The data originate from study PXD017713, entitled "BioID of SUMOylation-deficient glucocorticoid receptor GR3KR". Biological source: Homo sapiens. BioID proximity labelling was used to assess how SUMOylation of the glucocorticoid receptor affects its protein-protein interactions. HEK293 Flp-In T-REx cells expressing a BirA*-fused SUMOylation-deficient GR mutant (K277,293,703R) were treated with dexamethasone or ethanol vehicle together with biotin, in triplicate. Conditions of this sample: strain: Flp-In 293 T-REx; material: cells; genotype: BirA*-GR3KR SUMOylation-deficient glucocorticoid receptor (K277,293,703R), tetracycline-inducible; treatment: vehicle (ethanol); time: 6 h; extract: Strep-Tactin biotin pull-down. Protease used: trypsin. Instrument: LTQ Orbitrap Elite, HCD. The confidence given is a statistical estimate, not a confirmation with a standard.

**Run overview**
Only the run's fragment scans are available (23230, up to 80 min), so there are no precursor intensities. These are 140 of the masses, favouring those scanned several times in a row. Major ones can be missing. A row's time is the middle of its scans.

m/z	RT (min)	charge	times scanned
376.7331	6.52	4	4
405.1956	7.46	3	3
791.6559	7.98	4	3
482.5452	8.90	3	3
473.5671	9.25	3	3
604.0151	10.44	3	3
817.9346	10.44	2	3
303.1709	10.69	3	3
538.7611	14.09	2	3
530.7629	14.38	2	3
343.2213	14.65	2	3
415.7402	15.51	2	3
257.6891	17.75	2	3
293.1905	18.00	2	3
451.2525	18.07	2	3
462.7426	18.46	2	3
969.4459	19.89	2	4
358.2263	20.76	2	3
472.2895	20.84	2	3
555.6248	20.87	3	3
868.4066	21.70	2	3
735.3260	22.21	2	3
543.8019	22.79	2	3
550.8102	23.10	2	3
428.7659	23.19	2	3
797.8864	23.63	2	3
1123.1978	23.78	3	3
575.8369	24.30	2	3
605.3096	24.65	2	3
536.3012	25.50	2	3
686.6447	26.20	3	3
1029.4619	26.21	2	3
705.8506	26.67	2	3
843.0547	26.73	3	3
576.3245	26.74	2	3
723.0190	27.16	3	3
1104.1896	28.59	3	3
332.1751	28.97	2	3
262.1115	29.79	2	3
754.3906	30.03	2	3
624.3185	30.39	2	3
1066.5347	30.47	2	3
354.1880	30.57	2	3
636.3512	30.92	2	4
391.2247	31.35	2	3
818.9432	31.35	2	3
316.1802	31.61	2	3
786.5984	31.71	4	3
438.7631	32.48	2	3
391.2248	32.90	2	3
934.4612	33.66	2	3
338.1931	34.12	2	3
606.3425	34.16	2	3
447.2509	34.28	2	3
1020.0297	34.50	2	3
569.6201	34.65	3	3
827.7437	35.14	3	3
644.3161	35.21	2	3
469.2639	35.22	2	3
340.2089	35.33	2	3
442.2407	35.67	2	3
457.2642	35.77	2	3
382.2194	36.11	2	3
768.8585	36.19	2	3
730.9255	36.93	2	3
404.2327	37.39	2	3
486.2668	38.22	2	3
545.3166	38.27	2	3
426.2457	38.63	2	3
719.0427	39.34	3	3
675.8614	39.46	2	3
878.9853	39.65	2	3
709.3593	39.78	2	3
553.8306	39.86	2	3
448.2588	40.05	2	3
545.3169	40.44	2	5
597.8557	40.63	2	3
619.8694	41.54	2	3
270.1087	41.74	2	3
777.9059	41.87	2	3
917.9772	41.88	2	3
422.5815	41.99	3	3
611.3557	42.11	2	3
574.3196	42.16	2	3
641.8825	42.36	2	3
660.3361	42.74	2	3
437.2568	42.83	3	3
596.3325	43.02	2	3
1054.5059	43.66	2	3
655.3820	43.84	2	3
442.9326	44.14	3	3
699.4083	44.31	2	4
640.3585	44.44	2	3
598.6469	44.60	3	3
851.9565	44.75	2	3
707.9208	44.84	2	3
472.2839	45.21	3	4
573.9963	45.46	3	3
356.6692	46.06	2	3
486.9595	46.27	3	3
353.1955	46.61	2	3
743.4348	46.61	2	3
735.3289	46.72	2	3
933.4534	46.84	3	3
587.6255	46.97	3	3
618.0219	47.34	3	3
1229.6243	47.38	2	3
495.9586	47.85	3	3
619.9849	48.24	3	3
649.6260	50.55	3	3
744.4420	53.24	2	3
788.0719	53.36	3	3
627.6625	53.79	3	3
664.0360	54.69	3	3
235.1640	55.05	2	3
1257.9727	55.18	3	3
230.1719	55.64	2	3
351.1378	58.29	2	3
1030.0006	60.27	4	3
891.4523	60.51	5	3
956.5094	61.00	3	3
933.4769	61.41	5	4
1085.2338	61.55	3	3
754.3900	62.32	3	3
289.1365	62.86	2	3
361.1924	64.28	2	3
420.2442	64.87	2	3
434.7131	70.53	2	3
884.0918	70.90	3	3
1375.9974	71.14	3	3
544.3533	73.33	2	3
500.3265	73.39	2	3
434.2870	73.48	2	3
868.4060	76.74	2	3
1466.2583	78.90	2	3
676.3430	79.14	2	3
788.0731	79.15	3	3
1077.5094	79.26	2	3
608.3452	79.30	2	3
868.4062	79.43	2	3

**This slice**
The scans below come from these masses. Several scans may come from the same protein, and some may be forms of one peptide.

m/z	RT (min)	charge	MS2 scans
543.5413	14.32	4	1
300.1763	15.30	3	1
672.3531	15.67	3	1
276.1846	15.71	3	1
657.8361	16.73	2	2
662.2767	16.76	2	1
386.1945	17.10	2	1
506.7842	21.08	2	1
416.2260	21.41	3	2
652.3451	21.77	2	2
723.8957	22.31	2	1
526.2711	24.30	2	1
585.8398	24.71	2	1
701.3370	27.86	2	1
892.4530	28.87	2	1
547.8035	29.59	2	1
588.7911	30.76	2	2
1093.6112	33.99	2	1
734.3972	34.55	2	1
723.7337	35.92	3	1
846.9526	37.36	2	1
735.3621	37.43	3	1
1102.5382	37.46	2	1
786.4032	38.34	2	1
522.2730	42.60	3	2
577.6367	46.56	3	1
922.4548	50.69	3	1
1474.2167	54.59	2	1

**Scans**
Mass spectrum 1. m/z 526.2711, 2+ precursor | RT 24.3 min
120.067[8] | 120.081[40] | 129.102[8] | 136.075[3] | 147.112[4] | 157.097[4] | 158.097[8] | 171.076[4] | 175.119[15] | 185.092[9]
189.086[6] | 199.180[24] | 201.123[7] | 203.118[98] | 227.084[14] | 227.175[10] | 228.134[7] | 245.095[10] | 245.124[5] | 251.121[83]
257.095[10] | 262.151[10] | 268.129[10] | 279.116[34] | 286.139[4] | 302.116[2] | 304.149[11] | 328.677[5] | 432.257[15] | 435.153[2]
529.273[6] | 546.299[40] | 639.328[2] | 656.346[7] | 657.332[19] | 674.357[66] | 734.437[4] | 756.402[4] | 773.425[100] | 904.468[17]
Peptide call: FMVQNGLSR (secure)
From: Pyruvate carboxylase, mitochondrial (PC, P11498)
Identified fragments: 120.081 (imm(F)); 175.119 (y1); 201.123 (internal-LS); 228.134 (internal-VQ); 245.124 (y2-NH3); 251.121 (a2); 262.151 (y2); 279.116 (b2); 328.677 (y6-H2O 2+); 432.257 (y4); 529.273 (y5-NH3); 546.299 (y5); 656.346 (y6-H2O); 657.332 (y6-NH3); 674.357 (y6); 756.402 (y7-NH3); 773.425 (y7); 904.468 (y8)

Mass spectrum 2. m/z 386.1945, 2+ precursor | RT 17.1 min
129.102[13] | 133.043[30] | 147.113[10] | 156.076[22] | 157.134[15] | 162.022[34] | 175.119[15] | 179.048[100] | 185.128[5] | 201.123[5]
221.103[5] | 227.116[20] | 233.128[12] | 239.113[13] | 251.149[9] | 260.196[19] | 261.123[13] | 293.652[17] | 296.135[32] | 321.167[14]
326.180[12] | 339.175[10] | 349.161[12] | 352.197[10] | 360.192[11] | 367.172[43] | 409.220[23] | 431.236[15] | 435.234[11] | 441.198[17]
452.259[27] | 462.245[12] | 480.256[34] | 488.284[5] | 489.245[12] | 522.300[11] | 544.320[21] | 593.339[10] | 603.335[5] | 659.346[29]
Peptide call: AGTHILC[+57.0215] (probable)
From: Pyruvate carboxylase, mitochondrial (PC, P11498)
Identified fragments: 133.043 (imm(C(cam))); 179.048 (y1); 296.135 (internal-GTH); 339.175 (a4); 349.161 (b4-H2O); 352.197 (internal-THI); 367.172 (b4); 409.220 (internal-GTHI); 452.259 (a5); 462.245 (b5-H2O); 480.256 (b5); 593.339 (b6)

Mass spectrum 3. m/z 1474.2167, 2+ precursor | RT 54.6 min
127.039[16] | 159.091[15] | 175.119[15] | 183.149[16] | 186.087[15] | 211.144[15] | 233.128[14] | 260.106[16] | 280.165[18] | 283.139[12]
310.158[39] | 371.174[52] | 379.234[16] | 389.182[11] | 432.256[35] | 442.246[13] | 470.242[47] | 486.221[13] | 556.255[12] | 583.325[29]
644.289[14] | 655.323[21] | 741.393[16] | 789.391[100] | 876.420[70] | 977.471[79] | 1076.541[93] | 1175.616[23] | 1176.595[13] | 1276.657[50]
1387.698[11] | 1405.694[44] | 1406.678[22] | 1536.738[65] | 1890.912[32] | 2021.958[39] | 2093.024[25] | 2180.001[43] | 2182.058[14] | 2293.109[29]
Peptide call: GQPLC[+57.0215]VLSAMK[+226.0776]METVVTSPMEGTVR (probable)
From: Pyruvate carboxylase, mitochondrial (PC, P11498)
Identified fragments: 175.119 (y1); 183.149 (internal-PL-CO); 186.087 (b2); 211.144 (internal-PL); 260.106 (internal-C[+57.0215]V); 283.139 (b3); 371.174 (internal-PLC[+57.0215]); 432.256 (y4); 470.242 (internal-PLC[+57.0215]V); 486.221 (internal-MK[+226.0776]); 556.255 (b5); 583.325 (internal-PLC[+57.0215]VL); 644.289 (internal-SAMK[+226.0776]); 655.323 (b6); 789.391 (y7); 876.420 (y8); 977.471 (y9); 1076.541 (y10); 1175.616 (y11); 1276.657 (y12); 1387.698 (y13-H2O); 1405.694 (y13); 1536.738 (y14); 1890.912 (y15); 2021.958 (y16); 2180.001 (y18); 2293.109 (y19)

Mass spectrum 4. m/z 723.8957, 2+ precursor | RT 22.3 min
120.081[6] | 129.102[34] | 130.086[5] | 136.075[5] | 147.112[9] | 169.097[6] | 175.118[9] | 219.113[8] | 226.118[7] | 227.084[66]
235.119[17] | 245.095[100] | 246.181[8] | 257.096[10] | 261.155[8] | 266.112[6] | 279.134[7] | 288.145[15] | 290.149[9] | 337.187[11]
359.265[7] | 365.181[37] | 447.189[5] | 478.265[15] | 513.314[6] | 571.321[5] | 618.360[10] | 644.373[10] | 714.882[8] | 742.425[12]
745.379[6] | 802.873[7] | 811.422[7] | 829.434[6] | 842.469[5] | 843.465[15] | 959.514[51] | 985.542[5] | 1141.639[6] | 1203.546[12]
Peptide call: HPAPAVQQPFINK (probable)
From: Myocardin-related transcription factor B (MRTFB, Q9ULH7)
Identified fragments: 120.081 (imm(F)); 129.102 (y1-H2O); 130.086 (y1-NH3); 147.112 (y1); 235.119 (b2); 261.155 (y2); 288.145 (b3-H2O); 571.321 (y10 2+); 618.360 (y5); 811.422 (b8-H2O); 829.434 (b8); 1141.639 (y10)

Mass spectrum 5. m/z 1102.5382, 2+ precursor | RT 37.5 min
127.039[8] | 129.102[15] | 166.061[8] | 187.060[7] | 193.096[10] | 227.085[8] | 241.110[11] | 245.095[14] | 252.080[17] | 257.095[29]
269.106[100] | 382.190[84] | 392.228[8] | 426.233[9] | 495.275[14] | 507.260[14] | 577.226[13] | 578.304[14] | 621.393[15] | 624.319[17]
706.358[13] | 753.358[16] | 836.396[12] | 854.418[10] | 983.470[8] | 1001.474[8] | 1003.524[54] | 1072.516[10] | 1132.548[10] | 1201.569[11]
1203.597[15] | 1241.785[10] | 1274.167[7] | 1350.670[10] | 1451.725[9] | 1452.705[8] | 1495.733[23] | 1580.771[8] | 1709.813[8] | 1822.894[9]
Peptide call: MHILEETFAEPSLQATQMK (secure)
From: Myocardin-related transcription factor B (MRTFB, Q9ULH7)
Identified fragments: 129.102 (y1-H2O); 241.110 (a2); 269.106 (b2); 382.190 (b3); 426.233 (internal-PSLQ); 495.275 (b4); 507.260 (y4); 578.304 (y5); 624.319 (b5); 706.358 (y6); 753.358 (b6); 836.396 (b7-H2O); 854.418 (b7); 983.470 (b8-H2O); 1001.474 (b8); 1003.524 (y9); 1072.516 (b9); 1132.548 (y10); 1201.569 (b10); 1203.597 (y11); 1350.670 (y12); 1451.725 (y13); 1580.771 (y14); 1709.813 (y15); 1822.894 (y16)

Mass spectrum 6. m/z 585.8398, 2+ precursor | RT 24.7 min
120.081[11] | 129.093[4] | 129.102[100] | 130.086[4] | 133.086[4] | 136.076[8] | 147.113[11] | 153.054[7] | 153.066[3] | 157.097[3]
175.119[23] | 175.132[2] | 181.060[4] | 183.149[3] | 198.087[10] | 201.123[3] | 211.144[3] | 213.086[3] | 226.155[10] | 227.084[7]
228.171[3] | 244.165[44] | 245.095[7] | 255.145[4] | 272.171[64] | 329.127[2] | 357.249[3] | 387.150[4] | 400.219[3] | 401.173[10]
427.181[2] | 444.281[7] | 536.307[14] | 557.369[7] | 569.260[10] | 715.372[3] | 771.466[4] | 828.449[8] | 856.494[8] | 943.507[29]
Peptide call: VKGDVDISLPK (probable)
From: Neuroblast differentiation-associated protein AHNAK (AHNAK, Q09666)
Identified fragments: 129.102 (y1-H2O); 130.086 (y1-NH3); 147.113 (y1); 211.144 (b2-NH3); 226.155 (y2-H2O); 228.171 (b2); 244.165 (y2); 357.249 (y3); 387.150 (internal-GDVD); 400.219 (b4); 444.281 (y4); 536.307 (y10 2+); 557.369 (y5); 771.466 (y7); 943.507 (y9)

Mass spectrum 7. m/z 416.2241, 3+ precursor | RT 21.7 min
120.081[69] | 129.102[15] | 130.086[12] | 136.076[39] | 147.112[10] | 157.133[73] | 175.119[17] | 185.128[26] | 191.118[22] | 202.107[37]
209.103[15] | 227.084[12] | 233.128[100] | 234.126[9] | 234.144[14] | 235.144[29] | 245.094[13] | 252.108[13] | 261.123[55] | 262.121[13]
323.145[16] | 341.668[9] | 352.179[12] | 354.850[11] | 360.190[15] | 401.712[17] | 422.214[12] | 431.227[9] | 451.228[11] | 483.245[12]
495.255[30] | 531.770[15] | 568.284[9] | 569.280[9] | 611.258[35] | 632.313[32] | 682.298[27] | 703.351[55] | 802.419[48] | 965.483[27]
Peptide call: IAPYVAHNFSK (secure)
From: Pyruvate carboxylase, mitochondrial (PC, P11498)
Identified fragments: 120.081 (imm(F)); 129.102 (y1-H2O); 130.086 (y1-NH3); 136.076 (imm(Y)); 147.112 (y1); 157.133 (a2); 185.128 (b2); 209.103 (internal-AH); 233.128 (internal-PY-CO); 234.144 (y2); 252.108 (internal-HN); 261.123 (internal-PY); 323.145 (internal-AHN); 352.179 (y6 2+); 354.850 (y9 3+); 360.190 (internal-PYV); 401.712 (y7 2+); 422.214 (internal-VAHN); 431.227 (internal-APYV); 483.245 (y8 2+); 495.255 (y4); 531.770 (y9 2+); 568.284 (internal-PYVAH); 632.313 (y5); 703.351 (y6); 802.419 (y7); 965.483 (y8)

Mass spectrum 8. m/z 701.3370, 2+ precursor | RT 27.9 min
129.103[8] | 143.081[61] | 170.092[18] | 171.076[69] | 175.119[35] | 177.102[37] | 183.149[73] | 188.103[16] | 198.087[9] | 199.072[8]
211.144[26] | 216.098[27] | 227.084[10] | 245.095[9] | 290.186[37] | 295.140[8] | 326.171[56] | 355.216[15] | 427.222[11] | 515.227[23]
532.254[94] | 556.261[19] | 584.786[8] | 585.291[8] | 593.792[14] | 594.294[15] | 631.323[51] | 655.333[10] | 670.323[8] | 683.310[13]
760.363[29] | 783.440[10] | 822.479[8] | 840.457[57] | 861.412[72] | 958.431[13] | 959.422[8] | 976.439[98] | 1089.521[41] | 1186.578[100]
Peptide call: unidentified

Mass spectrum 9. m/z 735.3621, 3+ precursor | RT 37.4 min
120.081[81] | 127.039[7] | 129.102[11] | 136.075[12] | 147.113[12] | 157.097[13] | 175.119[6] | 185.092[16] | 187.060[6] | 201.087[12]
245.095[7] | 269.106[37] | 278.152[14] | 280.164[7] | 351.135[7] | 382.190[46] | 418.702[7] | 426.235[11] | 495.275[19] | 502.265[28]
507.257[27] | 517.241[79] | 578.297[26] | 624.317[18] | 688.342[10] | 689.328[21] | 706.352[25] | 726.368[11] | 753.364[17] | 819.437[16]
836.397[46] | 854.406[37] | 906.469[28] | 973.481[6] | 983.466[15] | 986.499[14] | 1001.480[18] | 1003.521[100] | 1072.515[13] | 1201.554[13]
Same neutral mass as scan 5, in a different charge state and at about the same time. Shared peaks include that scan's b7, b8, b9, b10, y4, y5, y6 and y9.
Peptide call: MHILEETFAEPSLQATQMK (secure)
From: Myocardin-related transcription factor B (MRTFB, Q9ULH7)
Identified fragments: 120.081 (imm(F)); 129.102 (y1-H2O); 147.113 (y1); 157.097 (internal-PS-CO); 185.092 (internal-PS); 201.087 (internal-AE); 269.106 (b2); 278.152 (y2); 382.190 (b3); 418.702 (b7-H2O 2+); 426.235 (internal-PSLQ); 495.275 (b4); 502.265 (y9 2+); 507.257 (y4); 578.297 (y5); 624.317 (b5); 688.342 (y6-H2O); 689.328 (y6-NH3); 706.352 (y6); 726.368 (y13 2+); 753.364 (b6); 819.437 (y7); 836.397 (b7-H2O); 854.406 (b7); 906.469 (y8); 973.481 (a8); 983.466 (b8-H2O); 986.499 (y9-NH3); 1001.480 (b8); 1003.521 (y9); 1072.515 (b9); 1201.554 (b10)

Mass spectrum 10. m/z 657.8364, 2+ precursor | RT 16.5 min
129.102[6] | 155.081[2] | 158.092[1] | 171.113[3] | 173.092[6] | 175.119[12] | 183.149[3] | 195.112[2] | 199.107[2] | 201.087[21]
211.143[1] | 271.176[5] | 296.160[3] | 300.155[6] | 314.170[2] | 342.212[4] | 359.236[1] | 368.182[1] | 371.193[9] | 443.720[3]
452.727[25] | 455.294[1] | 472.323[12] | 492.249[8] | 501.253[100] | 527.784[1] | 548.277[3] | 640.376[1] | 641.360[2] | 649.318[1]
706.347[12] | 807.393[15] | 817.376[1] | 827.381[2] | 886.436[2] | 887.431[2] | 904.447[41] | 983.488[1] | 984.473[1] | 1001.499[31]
Peptide call: AELPPTGTSNATR (secure)
From: Myocardin-related transcription factor B (MRTFB, Q9ULH7)
Identified fragments: 158.092 (y1-NH3); 171.113 (internal-PT-CO); 173.092 (a2); 175.119 (y1); 183.149 (internal-LP-CO); 195.112 (internal-PP); 199.107 (internal-PT); 201.087 (b2); 211.143 (internal-LP); 296.160 (b3-H2O); 314.170 (b3); 443.720 (y9-H2O 2+); 452.727 (y9 2+); 492.249 (y10-H2O 2+); 501.253 (y10 2+); 548.277 (y5); 649.318 (y6); 706.347 (y7); 807.393 (y8); 886.436 (y9-H2O); 904.447 (y9); 983.488 (y10-H2O); 984.473 (y10-NH3); 1001.499 (y10)

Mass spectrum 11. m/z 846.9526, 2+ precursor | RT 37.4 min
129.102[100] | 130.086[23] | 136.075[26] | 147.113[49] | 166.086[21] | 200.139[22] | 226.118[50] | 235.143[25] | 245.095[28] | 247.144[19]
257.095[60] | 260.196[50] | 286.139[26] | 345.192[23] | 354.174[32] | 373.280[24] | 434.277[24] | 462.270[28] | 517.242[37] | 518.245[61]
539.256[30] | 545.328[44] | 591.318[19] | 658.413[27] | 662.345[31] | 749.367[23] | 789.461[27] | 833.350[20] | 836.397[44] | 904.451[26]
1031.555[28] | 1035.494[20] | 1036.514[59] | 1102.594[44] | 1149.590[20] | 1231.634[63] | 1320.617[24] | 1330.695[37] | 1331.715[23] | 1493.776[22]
Peptide call: KAYVEANQMLGDLIK (secure)
From: Pyruvate carboxylase, mitochondrial (PC, P11498)
Identified fragments: 129.102 (y1-H2O); 130.086 (y1-NH3); 136.075 (imm(Y)); 147.113 (y1); 200.139 (b2); 260.196 (y2); 286.139 (internal-LGD); 345.192 (b3-H2O); 373.280 (y3); 434.277 (a4); 462.270 (b4); 518.245 (b9 2+); 545.328 (y5); 591.318 (b5); 658.413 (y6); 662.345 (b6); 904.451 (b8); 1031.555 (y9); 1035.494 (b9); 1102.594 (y10); 1231.634 (y11); 1320.617 (b12); 1330.695 (y12); 1493.776 (y13)

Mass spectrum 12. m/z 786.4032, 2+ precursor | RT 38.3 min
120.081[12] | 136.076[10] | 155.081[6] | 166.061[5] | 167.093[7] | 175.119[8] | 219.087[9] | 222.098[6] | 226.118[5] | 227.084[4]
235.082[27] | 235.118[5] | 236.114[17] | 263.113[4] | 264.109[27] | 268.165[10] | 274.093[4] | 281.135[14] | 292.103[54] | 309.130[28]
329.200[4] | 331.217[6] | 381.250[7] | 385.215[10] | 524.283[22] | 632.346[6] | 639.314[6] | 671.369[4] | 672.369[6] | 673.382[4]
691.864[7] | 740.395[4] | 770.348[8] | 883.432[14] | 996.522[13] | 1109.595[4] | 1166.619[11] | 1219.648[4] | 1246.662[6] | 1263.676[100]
Peptide call: [+57.0215]-NHPGLLLMDTTFR (uncertain); NH[+57.0215]PGLLLMDTTFR (outside chance)
Same sequence; the site is what is uncertain.
From: Pyruvate carboxylase, mitochondrial (PC, P11498), if the peptide is right
Identified fragments (first sequence): 120.081 (imm(F)); 155.081 (internal-PG); 175.119 (y1); 235.118 (internal-HP); 268.165 (internal-PGL); 281.135 (a2); 292.103 (b2-NH3); 309.130 (b2); 381.250 (internal-PGLL); 524.283 (y4); 632.346 (y11 2+); 639.314 (y5); 671.369 (b6-H2O); 691.864 (y12-H2O 2+); 770.348 (y6); 883.432 (y7); 996.522 (y8); 1109.595 (y9); 1166.619 (y10); 1246.662 (y11-NH3); 1263.676 (y11)

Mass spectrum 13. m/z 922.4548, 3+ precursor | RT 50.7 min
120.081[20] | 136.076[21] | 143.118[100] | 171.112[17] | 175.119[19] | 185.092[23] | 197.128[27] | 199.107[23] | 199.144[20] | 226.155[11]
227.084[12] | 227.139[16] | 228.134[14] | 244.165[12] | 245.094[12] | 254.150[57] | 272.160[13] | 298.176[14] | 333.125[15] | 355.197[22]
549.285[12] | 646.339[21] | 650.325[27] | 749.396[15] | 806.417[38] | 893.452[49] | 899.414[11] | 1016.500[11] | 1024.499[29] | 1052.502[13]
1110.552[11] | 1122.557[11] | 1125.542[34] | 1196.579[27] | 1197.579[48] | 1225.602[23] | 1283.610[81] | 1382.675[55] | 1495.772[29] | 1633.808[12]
Peptide call: [+57.0215]-LTTPTYGDLNHLVSATMSGVTTC[+57.0215]LR (probable)
From: Tubulin beta chain (TUBB, P07437) (or a close relative)
Identified fragments: 136.076 (imm(Y)); 143.118 (a1); 171.112 (b1); 175.119 (y1); 199.107 (internal-TP); 228.134 (internal-LN); 244.165 (a2); 254.150 (b2-H2O); 272.160 (b2); 355.197 (b3-H2O); 549.285 (y4); 650.325 (y5); 749.396 (y6); 806.417 (y7); 893.452 (y8); 1016.500 (y19 2+); 1024.499 (y9); 1125.542 (y10); 1196.579 (y11); 1283.610 (y12); 1382.675 (y13); 1495.772 (y14)

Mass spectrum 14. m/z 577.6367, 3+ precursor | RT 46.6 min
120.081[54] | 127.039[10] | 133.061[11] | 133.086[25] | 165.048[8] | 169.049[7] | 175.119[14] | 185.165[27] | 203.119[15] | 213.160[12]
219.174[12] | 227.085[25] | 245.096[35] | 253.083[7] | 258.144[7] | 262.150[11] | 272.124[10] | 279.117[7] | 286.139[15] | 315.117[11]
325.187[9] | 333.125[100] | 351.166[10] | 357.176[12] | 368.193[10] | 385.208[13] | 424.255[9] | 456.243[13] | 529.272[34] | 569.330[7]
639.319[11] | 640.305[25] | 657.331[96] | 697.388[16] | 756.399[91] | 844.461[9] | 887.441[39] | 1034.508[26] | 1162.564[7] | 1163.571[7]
Peptide call: IVGDLAQFMVQN[-17.0265]GLSR (favoured)
From: Pyruvate carboxylase, mitochondrial (PC, P11498), if the peptide is right
Identified fragments: 120.081 (imm(F)); 175.119 (y1); 185.165 (a2); 213.160 (b2); 258.144 (internal-GLS); 262.150 (y2); 272.124 (internal-VGD); 279.117 (internal-FM); 286.139 (internal-GDL); 357.176 (internal-GDLA); 385.208 (b4); 529.272 (y5); 569.330 (b6); 639.319 (y6-H2O); 640.305 (y6-NH3); 657.331 (y6); 697.388 (b7); 756.399 (y7); 844.461 (b8); 887.441 (y8); 1034.508 (y9); 1162.564 (y10); 1163.571 (y10 iso1)

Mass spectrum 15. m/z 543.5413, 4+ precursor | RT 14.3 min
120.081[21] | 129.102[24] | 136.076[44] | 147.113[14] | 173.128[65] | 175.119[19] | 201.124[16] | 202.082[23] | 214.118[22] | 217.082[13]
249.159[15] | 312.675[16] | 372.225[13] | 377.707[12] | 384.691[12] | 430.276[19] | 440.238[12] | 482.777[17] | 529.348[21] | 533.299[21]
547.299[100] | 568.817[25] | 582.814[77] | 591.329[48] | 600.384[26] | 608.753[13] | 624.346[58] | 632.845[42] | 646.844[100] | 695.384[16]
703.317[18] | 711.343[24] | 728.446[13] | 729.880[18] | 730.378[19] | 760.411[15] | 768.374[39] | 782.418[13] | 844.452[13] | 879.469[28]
Peptide call: RGQQQRPLEAQPSAPGHSVK (probable)
From: Myocardin-related transcription factor B (MRTFB, Q9ULH7)
Identified fragments: 129.102 (y1-H2O); 147.113 (y1); 312.675 (y6 2+); 377.707 (b6 2+); 440.238 (y9 2+); 482.777 (b8 2+); 547.299 (b9 2+); 582.814 (b10 2+); 624.346 (y6); 646.844 (b11 2+); 695.384 (y7); 729.880 (b13-H2O 2+); 730.378 (b13-NH3 2+); 782.418 (y8); 879.469 (y9)

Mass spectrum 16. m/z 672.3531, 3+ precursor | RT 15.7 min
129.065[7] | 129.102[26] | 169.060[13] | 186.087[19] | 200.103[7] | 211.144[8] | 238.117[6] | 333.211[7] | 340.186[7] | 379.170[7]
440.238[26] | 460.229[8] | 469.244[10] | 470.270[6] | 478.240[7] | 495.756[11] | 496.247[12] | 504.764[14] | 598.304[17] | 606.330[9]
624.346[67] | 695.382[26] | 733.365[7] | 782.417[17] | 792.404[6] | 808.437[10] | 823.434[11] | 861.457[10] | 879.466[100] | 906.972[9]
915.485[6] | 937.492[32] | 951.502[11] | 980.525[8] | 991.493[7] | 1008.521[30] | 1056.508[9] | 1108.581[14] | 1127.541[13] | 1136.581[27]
Against scan 15, this peptide measures about 156.10 Da lighter. Recurring here: that scan's y6, y7, y8, y9 and y9 2+. Moved by the same mass, divided by the ion's charge: scan 15's b9 2+ to 469.244 (b8 2+ here), b10 2+ to 504.764 (b9 2+ here).
Peptide call: GQQQRPLEAQPSAPGHSVK (secure)
From: Myocardin-related transcription factor B (MRTFB, Q9ULH7)
Identified fragments: 129.102 (y1-H2O); 169.060 (b2-NH3); 186.087 (b2); 200.103 (internal-AQ); 211.144 (internal-PL); 333.211 (y3); 340.186 (internal-PLE); 379.170 (internal-PGHS); 440.238 (y9 2+); 469.244 (b8 2+); 470.270 (y4); 478.240 (internal-PGHSV); 495.756 (b9-H2O 2+); 496.247 (b9-NH3 2+); 504.764 (b9 2+); 598.304 (b5); 606.330 (y6-H2O); 624.346 (y6); 695.382 (y7); 782.417 (y8); 808.437 (b7); 861.457 (y9-H2O); 879.466 (y9); 906.972 (y17-NH3 2+); 915.485 (y17 2+); 937.492 (b8); 980.525 (a9); 991.493 (b9-NH3); 1008.521 (b9); 1108.581 (a10); 1136.581 (b10)

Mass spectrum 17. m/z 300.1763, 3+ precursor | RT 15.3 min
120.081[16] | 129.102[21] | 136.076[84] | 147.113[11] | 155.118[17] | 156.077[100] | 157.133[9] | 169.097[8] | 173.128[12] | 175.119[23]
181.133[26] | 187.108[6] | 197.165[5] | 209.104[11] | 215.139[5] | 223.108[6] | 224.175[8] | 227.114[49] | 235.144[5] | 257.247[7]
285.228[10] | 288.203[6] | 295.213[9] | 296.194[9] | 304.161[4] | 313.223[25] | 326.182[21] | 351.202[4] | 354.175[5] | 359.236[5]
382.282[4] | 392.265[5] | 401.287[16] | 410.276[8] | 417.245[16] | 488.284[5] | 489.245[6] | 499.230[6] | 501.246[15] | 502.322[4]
Peptide call: KIAPYVAH (secure)
From: Pyruvate carboxylase, mitochondrial (PC, P11498)
Identified fragments: 136.076 (imm(Y)); 156.077 (y1); 169.097 (internal-AP); 209.104 (y2-H2O); 224.175 (b2-H2O); 227.114 (y2); 285.228 (a3); 295.213 (b3-H2O); 296.194 (b3-NH3); 313.223 (b3); 326.182 (y3); 382.282 (a4); 392.265 (b4-H2O); 410.276 (b4); 489.245 (y4)

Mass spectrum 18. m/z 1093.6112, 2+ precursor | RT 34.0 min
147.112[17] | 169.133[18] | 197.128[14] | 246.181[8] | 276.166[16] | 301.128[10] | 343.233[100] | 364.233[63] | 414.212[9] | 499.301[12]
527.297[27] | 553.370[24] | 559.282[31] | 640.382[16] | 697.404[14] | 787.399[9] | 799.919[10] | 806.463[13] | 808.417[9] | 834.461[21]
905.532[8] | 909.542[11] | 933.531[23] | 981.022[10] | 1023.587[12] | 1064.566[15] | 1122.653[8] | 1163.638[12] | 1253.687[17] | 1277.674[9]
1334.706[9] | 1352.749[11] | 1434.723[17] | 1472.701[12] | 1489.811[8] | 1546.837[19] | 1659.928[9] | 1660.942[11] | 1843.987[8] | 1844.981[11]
Peptide call: LLHYLGHVMVNGPTTPIPVK (secure)
From: Pyruvate carboxylase, mitochondrial (PC, P11498)
Identified fragments: 147.112 (y1); 169.133 (internal-PV-CO); 197.128 (internal-PV); 246.181 (y2); 301.128 (internal-HY); 343.233 (y3); 364.233 (b3); 414.212 (internal-LHY); 499.301 (a4); 527.297 (b4); 553.370 (y5); 640.382 (b5); 697.404 (b6); 806.463 (a7); 808.417 (b15-H2O 2+); 834.461 (b7); 905.532 (a8); 909.542 (y9); 933.531 (b8); 1023.587 (y10); 1064.566 (b9); 1122.653 (y11); 1163.638 (b10); 1253.687 (y12); 1277.674 (b11); 1334.706 (b12); 1352.749 (y13); 1489.811 (y14); 1546.837 (y15); 1659.928 (y16); 1660.942 (y16 iso1); 1843.987 (b17); 1844.981 (b17 iso1)

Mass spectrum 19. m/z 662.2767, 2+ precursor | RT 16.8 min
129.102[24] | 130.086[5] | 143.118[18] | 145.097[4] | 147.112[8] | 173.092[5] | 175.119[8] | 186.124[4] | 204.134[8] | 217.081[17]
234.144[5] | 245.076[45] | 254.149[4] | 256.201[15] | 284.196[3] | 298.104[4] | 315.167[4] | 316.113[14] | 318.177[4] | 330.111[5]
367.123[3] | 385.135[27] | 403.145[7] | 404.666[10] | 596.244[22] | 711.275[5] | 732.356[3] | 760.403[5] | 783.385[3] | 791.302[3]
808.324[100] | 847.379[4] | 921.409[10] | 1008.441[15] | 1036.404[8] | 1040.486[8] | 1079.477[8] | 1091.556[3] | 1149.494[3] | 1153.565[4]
Peptide call: DEASLPDC[+57.0215]SSSR (secure)
From: Myocardin-related transcription factor B (MRTFB, Q9ULH7)
Identified fragments: 175.119 (y1); 217.081 (a2); 245.076 (b2); 298.104 (b3-H2O); 316.113 (b3); 385.135 (b4-H2O); 403.145 (b4); 404.666 (y7 2+); 596.244 (y5); 711.275 (y6); 791.302 (y7-NH3); 808.324 (y7); 921.409 (y8); 1008.441 (y9); 1079.477 (y10)

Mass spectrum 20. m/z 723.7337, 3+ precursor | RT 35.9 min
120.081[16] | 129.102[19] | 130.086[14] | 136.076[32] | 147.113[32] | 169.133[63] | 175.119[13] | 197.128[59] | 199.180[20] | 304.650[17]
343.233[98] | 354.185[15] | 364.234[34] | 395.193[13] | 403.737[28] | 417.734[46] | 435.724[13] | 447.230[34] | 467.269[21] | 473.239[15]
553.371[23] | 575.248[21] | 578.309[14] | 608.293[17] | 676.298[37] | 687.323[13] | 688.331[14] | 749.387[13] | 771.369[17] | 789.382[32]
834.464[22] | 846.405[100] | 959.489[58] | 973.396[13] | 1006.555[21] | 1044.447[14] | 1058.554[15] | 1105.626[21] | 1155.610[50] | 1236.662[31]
Peptide call: LLHYLGHVMVN[-17.0265]GPTTPIPVK (outside chance)
From: Pyruvate carboxylase, mitochondrial (PC, P11498), if the peptide is right
Identified fragments: 129.102 (y1-H2O); 130.086 (y1-NH3); 136.076 (imm(Y)); 147.113 (y1); 199.180 (a2); 343.233 (y3); 364.234 (b3); 417.734 (b7 2+); 467.269 (b8 2+); 553.371 (y5); 749.387 (b14-H2O 2+); 834.464 (b7); 1006.555 (y10); 1105.626 (y11); 1236.662 (y12)

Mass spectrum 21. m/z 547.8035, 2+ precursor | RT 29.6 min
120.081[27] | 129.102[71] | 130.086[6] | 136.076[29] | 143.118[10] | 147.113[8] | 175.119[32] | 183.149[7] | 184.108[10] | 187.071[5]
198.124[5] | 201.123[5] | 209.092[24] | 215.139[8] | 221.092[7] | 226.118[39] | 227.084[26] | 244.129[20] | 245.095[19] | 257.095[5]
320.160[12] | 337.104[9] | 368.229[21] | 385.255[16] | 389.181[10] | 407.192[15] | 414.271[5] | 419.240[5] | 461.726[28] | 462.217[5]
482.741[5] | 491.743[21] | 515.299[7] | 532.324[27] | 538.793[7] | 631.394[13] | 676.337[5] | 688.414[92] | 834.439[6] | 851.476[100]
Peptide call: DKYGVFPLR (secure)
From: DNA topoisomerase 2-alpha (TOP2A, P11388)
Identified fragments: 120.081 (imm(F)); 136.076 (imm(Y)); 175.119 (y1); 221.092 (internal-YG); 226.118 (b2-H2O); 244.129 (b2); 320.160 (internal-YGV); 368.229 (y3-NH3); 385.255 (y3); 389.181 (b3-H2O); 407.192 (b3); 515.299 (y4-NH3); 532.324 (y4); 538.793 (parent-H2O 2+); 631.394 (y5); 688.414 (y6); 851.476 (y7)

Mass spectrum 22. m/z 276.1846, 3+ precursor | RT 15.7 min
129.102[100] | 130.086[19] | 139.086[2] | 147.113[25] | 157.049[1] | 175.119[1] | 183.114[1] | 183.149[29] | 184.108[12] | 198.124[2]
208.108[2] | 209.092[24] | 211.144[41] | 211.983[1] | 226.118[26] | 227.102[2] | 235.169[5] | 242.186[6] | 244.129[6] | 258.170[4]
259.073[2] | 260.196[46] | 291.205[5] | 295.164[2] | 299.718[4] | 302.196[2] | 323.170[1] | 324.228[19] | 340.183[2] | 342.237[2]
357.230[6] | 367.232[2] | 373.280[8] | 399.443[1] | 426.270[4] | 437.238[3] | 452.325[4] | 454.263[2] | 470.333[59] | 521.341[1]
Peptide call: IDKPILK (probable)
Identified fragments: 129.102 (y1-H2O); 130.086 (y1-NH3); 147.113 (y1); 242.186 (y2-H2O); 260.196 (y2); 291.205 (y5-NH3 2+); 299.718 (y5 2+); 324.228 (internal-PIL); 340.183 (b3-NH3); 357.230 (y6 2+); 373.280 (y3); 426.270 (a4); 437.238 (b4-NH3); 452.325 (y4-H2O); 454.263 (b4); 470.333 (y4)

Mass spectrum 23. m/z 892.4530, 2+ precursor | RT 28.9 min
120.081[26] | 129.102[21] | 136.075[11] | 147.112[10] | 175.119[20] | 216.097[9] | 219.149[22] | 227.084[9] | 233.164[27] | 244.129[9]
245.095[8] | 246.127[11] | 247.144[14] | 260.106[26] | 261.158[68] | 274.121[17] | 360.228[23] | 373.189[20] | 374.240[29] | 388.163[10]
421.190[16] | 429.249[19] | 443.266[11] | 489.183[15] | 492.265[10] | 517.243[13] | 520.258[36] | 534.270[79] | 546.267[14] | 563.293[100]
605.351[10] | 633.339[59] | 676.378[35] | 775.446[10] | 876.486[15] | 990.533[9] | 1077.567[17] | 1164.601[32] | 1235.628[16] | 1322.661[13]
Peptide call: VFTNSASSNTVLPYQR (secure)
From: Myocardin-related transcription factor B (MRTFB, Q9ULH7)
Identified fragments: 120.081 (imm(F)); 136.075 (imm(Y)); 175.119 (y1); 219.149 (a2); 247.144 (b2); 546.267 (y4-NH3); 563.293 (y4); 676.378 (y5); 775.446 (y6); 876.486 (y7); 990.533 (y8); 1077.567 (y9); 1164.601 (y10); 1235.628 (y11); 1322.661 (y12)

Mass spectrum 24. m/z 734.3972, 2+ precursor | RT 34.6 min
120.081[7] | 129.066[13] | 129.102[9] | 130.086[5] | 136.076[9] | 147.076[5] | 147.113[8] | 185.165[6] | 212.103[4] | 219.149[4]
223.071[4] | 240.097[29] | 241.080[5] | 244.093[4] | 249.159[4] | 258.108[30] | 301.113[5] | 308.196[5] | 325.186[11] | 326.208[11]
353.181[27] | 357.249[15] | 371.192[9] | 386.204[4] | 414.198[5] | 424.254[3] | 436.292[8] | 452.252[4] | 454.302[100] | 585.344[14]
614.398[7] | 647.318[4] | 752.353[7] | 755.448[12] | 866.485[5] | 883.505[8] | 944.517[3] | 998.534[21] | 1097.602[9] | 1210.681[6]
Peptide call: EQLVDQGIMPPLK (secure)
From: Myocardin-related transcription factor B (MRTFB, Q9ULH7)
Identified fragments: 129.102 (y1-H2O); 130.086 (y1-NH3); 147.113 (y1); 240.097 (b2-H2O); 241.080 (b2-NH3); 244.093 (internal-DQ); 258.108 (b2); 301.113 (internal-DQG); 308.196 (internal-PPL); 353.181 (b3-H2O); 357.249 (y3); 371.192 (b3); 414.198 (internal-DQGI); 436.292 (y4-H2O); 452.252 (b4-H2O); 454.302 (y4); 585.344 (y5); 752.353 (b7-H2O); 755.448 (y7); 866.485 (y8-NH3); 883.505 (y8); 998.534 (y9); 1097.602 (y10); 1210.681 (y11)

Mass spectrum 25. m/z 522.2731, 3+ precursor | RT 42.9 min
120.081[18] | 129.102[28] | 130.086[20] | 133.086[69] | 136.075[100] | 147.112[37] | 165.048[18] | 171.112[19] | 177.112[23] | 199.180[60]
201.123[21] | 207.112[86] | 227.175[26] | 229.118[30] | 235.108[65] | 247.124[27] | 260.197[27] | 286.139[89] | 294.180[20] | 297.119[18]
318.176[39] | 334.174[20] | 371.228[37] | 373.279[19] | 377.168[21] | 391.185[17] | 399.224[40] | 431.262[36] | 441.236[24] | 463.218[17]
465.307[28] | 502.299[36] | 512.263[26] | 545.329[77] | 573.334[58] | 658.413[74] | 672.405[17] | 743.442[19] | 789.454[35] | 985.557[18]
Relative to scan 11, the neutral mass is about 128.09 Da lighter. Shared peaks include scan 11's y1, y2, y3, y5 and y6. Moved by the same mass: that scan's b4 to 334.174 (b3 here), b5 to 463.218 (b4 here).
Peptide call: AYVEANQMLGDLIK (secure)
From: Pyruvate carboxylase, mitochondrial (PC, P11498)
Identified fragments: 129.102 (y1-H2O); 130.086 (y1-NH3); 136.075 (imm(Y)); 147.112 (y1); 207.112 (a2); 235.108 (b2); 260.197 (y2); 286.139 (internal-LGD); 334.174 (b3); 373.279 (y3); 399.224 (internal-LGDL); 463.218 (b4); 545.329 (y5); 658.413 (y6); 789.454 (y7)

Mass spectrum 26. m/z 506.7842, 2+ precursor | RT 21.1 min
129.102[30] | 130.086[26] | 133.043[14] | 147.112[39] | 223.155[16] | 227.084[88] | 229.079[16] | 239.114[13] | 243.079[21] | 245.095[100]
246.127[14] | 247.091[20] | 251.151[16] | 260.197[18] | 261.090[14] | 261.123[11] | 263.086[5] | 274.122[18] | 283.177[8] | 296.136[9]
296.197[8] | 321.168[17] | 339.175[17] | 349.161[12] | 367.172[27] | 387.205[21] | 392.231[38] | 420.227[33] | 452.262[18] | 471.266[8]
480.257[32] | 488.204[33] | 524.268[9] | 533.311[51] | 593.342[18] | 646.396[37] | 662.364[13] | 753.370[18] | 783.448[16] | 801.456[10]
Relative to scan 2, the neutral mass is about 241.18 Da heavier. The peaks in common include that scan's b4, b5 and b6. Shifted by that mass: scan 2's y1 to 420.227 (y3 here).
Peptide call: AGTHILC[+57.0215]IK (secure)
From: Pyruvate carboxylase, mitochondrial (PC, P11498)
Identified fragments: 129.102 (y1-H2O); 130.086 (y1-NH3); 133.043 (imm(C(cam))); 147.112 (y1); 223.155 (internal-HI-CO); 239.114 (internal-TH); 246.127 (internal-LC[+57.0215]-CO); 251.151 (internal-HI); 260.197 (y2); 274.122 (internal-LC[+57.0215]); 296.136 (internal-GTH); 339.175 (a4); 349.161 (b4-H2O); 367.172 (b4); 387.205 (internal-ILC[+57.0215]); 392.231 (y6 2+); 420.227 (y3); 452.262 (a5); 471.266 (y8 2+); 480.257 (b5); 524.268 (internal-HILC[+57.0215]); 533.311 (y4); 593.342 (b6); 646.396 (y5); 753.370 (b7); 783.448 (y6)

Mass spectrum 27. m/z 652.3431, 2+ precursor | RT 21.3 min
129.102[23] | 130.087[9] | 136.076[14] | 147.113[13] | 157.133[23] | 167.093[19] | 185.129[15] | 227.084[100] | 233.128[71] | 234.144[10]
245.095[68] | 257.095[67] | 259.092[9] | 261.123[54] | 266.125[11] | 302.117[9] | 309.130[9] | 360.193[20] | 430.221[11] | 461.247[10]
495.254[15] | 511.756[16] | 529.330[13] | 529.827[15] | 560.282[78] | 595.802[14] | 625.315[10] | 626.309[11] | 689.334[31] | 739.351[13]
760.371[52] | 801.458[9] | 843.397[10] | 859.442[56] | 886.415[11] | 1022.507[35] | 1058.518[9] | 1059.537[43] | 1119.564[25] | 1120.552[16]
Against scan 7, the neutral mass is about 57.02 Da heavier. Recurring here: that scan's b2, y1, y2 and y4. Shifted by that mass, divided by the ion's charge: that scan's y5 to 689.334, y6 to 760.371, y7 to 859.442, y7 2+ to 430.221, y8 to 1022.507.
Peptide call: IAPYVAH[+57.0215]NFSK (probable)
From: Pyruvate carboxylase, mitochondrial (PC, P11498)
Identified fragments: 129.102 (y1-H2O); 130.087 (y1-NH3); 136.076 (imm(Y)); 147.113 (y1); 157.133 (a2); 185.129 (b2); 234.144 (y2); 360.193 (internal-PYV); 430.221 (y7 2+); 495.254 (y4); 511.756 (y8 2+); 560.282 (y9 2+); 595.802 (y10 2+); 689.334 (y5); 739.351 (internal-PYVAH[+57.0215]N); 760.371 (y6); 859.442 (y7); 1022.507 (y8); 1119.564 (y9)

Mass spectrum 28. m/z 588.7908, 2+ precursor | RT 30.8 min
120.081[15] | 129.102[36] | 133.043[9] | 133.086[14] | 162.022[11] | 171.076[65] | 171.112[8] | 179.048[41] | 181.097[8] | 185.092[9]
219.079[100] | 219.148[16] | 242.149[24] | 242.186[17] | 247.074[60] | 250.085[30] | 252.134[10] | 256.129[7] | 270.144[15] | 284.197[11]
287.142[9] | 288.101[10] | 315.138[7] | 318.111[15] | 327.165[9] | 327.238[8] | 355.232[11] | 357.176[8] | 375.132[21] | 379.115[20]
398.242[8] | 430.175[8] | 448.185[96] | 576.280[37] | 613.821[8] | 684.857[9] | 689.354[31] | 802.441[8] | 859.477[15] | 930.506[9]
Peptide call: DMAGLLKPTAC[+57.0215] (secure)
From: Pyruvate carboxylase, mitochondrial (PC, P11498)
Identified fragments: 133.043 (imm(C(cam))); 171.112 (internal-GL); 179.048 (y1); 219.079 (a2); 242.149 (internal-AGL); 242.186 (internal-LK); 247.074 (b2); 250.085 (y2); 252.134 (internal-PTA-H2O); 270.144 (internal-PTA); 284.197 (internal-GLL); 318.111 (b3); 355.232 (internal-AGLL); 375.132 (b4); 398.242 (internal-KPTA); 430.175 (y4-H2O); 448.185 (y4); 576.280 (y5); 802.441 (y7); 859.477 (y8); 930.506 (y9)

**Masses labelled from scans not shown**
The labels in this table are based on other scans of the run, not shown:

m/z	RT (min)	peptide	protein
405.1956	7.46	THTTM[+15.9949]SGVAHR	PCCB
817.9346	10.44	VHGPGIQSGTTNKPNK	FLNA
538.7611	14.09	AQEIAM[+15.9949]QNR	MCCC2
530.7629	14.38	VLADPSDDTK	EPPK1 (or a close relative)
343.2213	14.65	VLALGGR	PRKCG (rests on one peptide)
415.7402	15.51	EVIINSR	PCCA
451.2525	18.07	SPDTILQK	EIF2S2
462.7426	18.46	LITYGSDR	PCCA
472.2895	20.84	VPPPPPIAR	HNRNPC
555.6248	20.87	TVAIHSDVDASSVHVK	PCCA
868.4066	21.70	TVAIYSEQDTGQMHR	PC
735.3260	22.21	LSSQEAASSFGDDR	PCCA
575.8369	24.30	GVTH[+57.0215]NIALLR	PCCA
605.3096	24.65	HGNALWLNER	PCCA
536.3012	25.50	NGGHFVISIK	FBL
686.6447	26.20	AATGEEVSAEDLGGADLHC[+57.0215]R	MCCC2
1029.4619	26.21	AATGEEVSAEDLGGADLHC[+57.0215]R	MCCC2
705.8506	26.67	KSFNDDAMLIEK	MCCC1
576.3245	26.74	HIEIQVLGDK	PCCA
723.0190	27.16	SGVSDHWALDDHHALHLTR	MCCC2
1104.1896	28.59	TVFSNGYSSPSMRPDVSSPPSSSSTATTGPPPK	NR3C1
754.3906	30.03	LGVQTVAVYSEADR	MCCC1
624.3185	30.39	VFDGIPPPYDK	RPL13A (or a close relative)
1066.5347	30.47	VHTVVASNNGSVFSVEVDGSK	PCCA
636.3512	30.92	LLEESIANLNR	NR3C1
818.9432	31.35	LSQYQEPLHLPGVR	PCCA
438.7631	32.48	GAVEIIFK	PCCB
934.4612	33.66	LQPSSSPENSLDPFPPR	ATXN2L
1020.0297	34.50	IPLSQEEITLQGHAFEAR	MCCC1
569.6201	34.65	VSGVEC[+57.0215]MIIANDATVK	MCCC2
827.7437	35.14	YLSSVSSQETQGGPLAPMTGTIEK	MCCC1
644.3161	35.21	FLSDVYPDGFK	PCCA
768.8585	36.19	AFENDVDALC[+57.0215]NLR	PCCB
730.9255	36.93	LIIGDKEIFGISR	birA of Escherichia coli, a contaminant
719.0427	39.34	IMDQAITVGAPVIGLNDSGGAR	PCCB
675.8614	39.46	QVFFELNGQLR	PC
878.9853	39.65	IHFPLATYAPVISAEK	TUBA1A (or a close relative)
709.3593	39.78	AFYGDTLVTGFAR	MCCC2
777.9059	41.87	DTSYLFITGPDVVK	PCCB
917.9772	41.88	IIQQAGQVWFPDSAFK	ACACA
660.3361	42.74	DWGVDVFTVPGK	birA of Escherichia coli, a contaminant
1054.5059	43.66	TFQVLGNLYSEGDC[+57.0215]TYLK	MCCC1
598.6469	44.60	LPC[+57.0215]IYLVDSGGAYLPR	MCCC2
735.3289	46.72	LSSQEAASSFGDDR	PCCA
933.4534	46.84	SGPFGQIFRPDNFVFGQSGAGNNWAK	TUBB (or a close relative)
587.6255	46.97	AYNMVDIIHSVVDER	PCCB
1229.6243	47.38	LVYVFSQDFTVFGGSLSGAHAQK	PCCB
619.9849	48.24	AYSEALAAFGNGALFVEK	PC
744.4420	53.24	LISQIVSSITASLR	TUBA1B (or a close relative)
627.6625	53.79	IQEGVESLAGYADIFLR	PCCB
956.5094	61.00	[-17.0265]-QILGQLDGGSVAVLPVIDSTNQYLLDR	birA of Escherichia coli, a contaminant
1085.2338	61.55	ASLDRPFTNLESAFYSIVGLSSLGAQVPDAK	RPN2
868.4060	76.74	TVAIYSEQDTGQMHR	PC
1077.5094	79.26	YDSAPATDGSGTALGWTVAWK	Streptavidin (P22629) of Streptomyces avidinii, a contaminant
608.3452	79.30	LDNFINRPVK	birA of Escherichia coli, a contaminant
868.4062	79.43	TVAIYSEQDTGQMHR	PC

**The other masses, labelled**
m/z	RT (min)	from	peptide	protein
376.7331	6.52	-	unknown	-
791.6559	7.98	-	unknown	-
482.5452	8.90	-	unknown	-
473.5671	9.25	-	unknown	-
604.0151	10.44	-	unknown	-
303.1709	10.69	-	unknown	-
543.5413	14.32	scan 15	RGQQQRPLEAQPSAPGHSVK	MRTFB
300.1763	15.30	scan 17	KIAPYVAH	PC
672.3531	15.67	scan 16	GQQQRPLEAQPSAPGHSVK	MRTFB
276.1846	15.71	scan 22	IDKPILK	-
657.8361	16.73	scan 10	AELPPTGTSNATR	MRTFB
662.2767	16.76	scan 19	DEASLPDC[+57.0215]SSSR	MRTFB
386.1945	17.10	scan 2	AGTHILC[+57.0215]	PC
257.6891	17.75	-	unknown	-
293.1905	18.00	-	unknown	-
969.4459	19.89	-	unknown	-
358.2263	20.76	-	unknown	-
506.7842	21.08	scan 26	AGTHILC[+57.0215]IK	PC
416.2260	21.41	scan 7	IAPYVAHNFSK	PC
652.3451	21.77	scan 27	IAPYVAH[+57.0215]NFSK	PC
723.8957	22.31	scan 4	HPAPAVQQPFINK	MRTFB
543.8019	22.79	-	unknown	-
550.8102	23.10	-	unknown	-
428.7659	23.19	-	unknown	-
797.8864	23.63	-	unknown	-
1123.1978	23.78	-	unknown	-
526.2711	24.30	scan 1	FMVQNGLSR	PC
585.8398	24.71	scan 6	VKGDVDISLPK	AHNAK
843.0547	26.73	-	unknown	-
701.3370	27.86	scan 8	unknown	-
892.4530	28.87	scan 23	VFTNSASSNTVLPYQR	MRTFB
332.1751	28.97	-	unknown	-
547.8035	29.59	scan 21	DKYGVFPLR	TOP2A
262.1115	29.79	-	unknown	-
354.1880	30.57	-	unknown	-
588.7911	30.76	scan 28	DMAGLLKPTAC[+57.0215]	PC
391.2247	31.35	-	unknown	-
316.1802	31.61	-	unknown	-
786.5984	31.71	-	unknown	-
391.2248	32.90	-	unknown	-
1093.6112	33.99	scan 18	LLHYLGHVMVNGPTTPIPVK	PC
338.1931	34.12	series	probably an ethoxylated polymer, in a series with steps of C2H4O	-
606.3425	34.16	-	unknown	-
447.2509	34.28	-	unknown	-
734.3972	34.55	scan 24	EQLVDQGIMPPLK	MRTFB
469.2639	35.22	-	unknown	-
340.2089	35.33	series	probably an ethoxylated polymer, in a series with steps of C2H4O	-
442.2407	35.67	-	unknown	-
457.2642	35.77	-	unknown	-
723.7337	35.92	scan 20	LLHYLGHVMVN[-17.0265]GPTTPIPVK (only a guess)	PC, if the peptide is right
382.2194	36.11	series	probably an ethoxylated polymer, in a series with steps of C2H4O	-
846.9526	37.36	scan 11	KAYVEANQMLGDLIK	PC
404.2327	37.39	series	probably an ethoxylated polymer, in a series with steps of C2H4O	-
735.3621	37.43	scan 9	MHILEETFAEPSLQATQMK	MRTFB
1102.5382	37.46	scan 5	MHILEETFAEPSLQATQMK	MRTFB
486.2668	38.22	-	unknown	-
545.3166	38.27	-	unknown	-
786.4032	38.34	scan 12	[+57.0215]-NHPGLLLMDTTFR (uncertain)	PC, if the peptide is right
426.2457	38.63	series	probably an ethoxylated polymer, in a series with steps of C2H4O	-
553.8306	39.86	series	probably an ethoxylated polymer, in a series with steps of C2H4O	-
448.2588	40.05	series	probably an ethoxylated polymer, in a series with steps of C2H4O	-
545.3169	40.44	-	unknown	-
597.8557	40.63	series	probably an ethoxylated polymer, in a series with steps of C2H4O	-
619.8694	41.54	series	probably an ethoxylated polymer, in a series with steps of C2H4O	-
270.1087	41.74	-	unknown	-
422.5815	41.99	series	probably an ethoxylated polymer, in a series with steps of C2H4O	-
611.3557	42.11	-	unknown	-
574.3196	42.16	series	probably an ethoxylated polymer, in a series with steps of C2H4O	-
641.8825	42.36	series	probably an ethoxylated polymer, in a series with steps of C2H4O	-
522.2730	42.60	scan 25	AYVEANQMLGDLIK	PC
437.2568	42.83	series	probably an ethoxylated polymer, in a series with steps of C2H4O	-
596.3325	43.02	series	probably an ethoxylated polymer, in a series with steps of C2H4O	-
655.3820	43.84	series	probably an ethoxylated polymer, in a series with steps of C2H4O	-
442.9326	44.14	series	probably an ethoxylated polymer, in a series with steps of C2H4O	-
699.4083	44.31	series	probably an ethoxylated polymer, in a series with steps of C2H4O	-
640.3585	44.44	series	probably an ethoxylated polymer, in a series with steps of C2H4O	-
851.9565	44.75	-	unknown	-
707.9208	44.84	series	probably an ethoxylated polymer, in a series with steps of C2H4O	-
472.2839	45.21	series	probably an ethoxylated polymer, in a series with steps of C2H4O	-
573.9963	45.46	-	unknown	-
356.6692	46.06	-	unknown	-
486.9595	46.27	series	probably an ethoxylated polymer, in a series with steps of C2H4O	-
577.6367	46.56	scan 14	IVGDLAQFMVQN[-17.0265]GLSR (uncertain)	PC, if the peptide is right
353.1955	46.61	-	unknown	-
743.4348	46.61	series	probably an ethoxylated polymer, in a series with steps of C2H4O	-
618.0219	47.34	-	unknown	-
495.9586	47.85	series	probably an ethoxylated polymer, in a series with steps of C2H4O	-
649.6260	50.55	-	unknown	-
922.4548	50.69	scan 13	[+57.0215]-LTTPTYGDLNHLVSATMSGVTTC[+57.0215]LR	TUBB (or a close relative)
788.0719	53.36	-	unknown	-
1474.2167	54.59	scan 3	GQPLC[+57.0215]VLSAMK[+226.0776]METVVTSPMEGTVR	PC
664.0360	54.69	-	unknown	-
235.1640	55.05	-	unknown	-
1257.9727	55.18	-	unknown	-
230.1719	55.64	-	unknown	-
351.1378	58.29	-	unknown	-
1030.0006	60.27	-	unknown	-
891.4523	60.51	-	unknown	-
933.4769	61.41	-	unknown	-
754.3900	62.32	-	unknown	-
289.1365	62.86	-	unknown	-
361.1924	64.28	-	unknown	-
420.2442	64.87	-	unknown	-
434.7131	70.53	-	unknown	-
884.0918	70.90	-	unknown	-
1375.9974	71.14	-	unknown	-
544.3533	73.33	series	probably an ethoxylated polymer, in a series with steps of C2H4O	-
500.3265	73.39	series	probably an ethoxylated polymer, in a series with steps of C2H4O	-
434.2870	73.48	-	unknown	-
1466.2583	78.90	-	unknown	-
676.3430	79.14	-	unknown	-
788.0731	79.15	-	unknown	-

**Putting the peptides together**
- Scans 1, 2, 3, 7, 11, 17, 18, 25, 26, 27 and 28: 10 peptides of Pyruvate carboxylase, mitochondrial (PC, P11498). These scans cover residues 500-519, 589-600, 733-752, 892-906, 920-928 and 1134-1158 of its 1178 residues. Scans 12, 14 and 20 may belong here too.
- Scans 4, 5, 9, 10, 15, 16, 19, 23 and 24: 8 peptides of Myocardin-related transcription factor B (MRTFB, Q9ULH7). These scans cover residues 53-65, 102-120, 472-484, 596-615, 629-640 and 791-819 of its 1088 residues.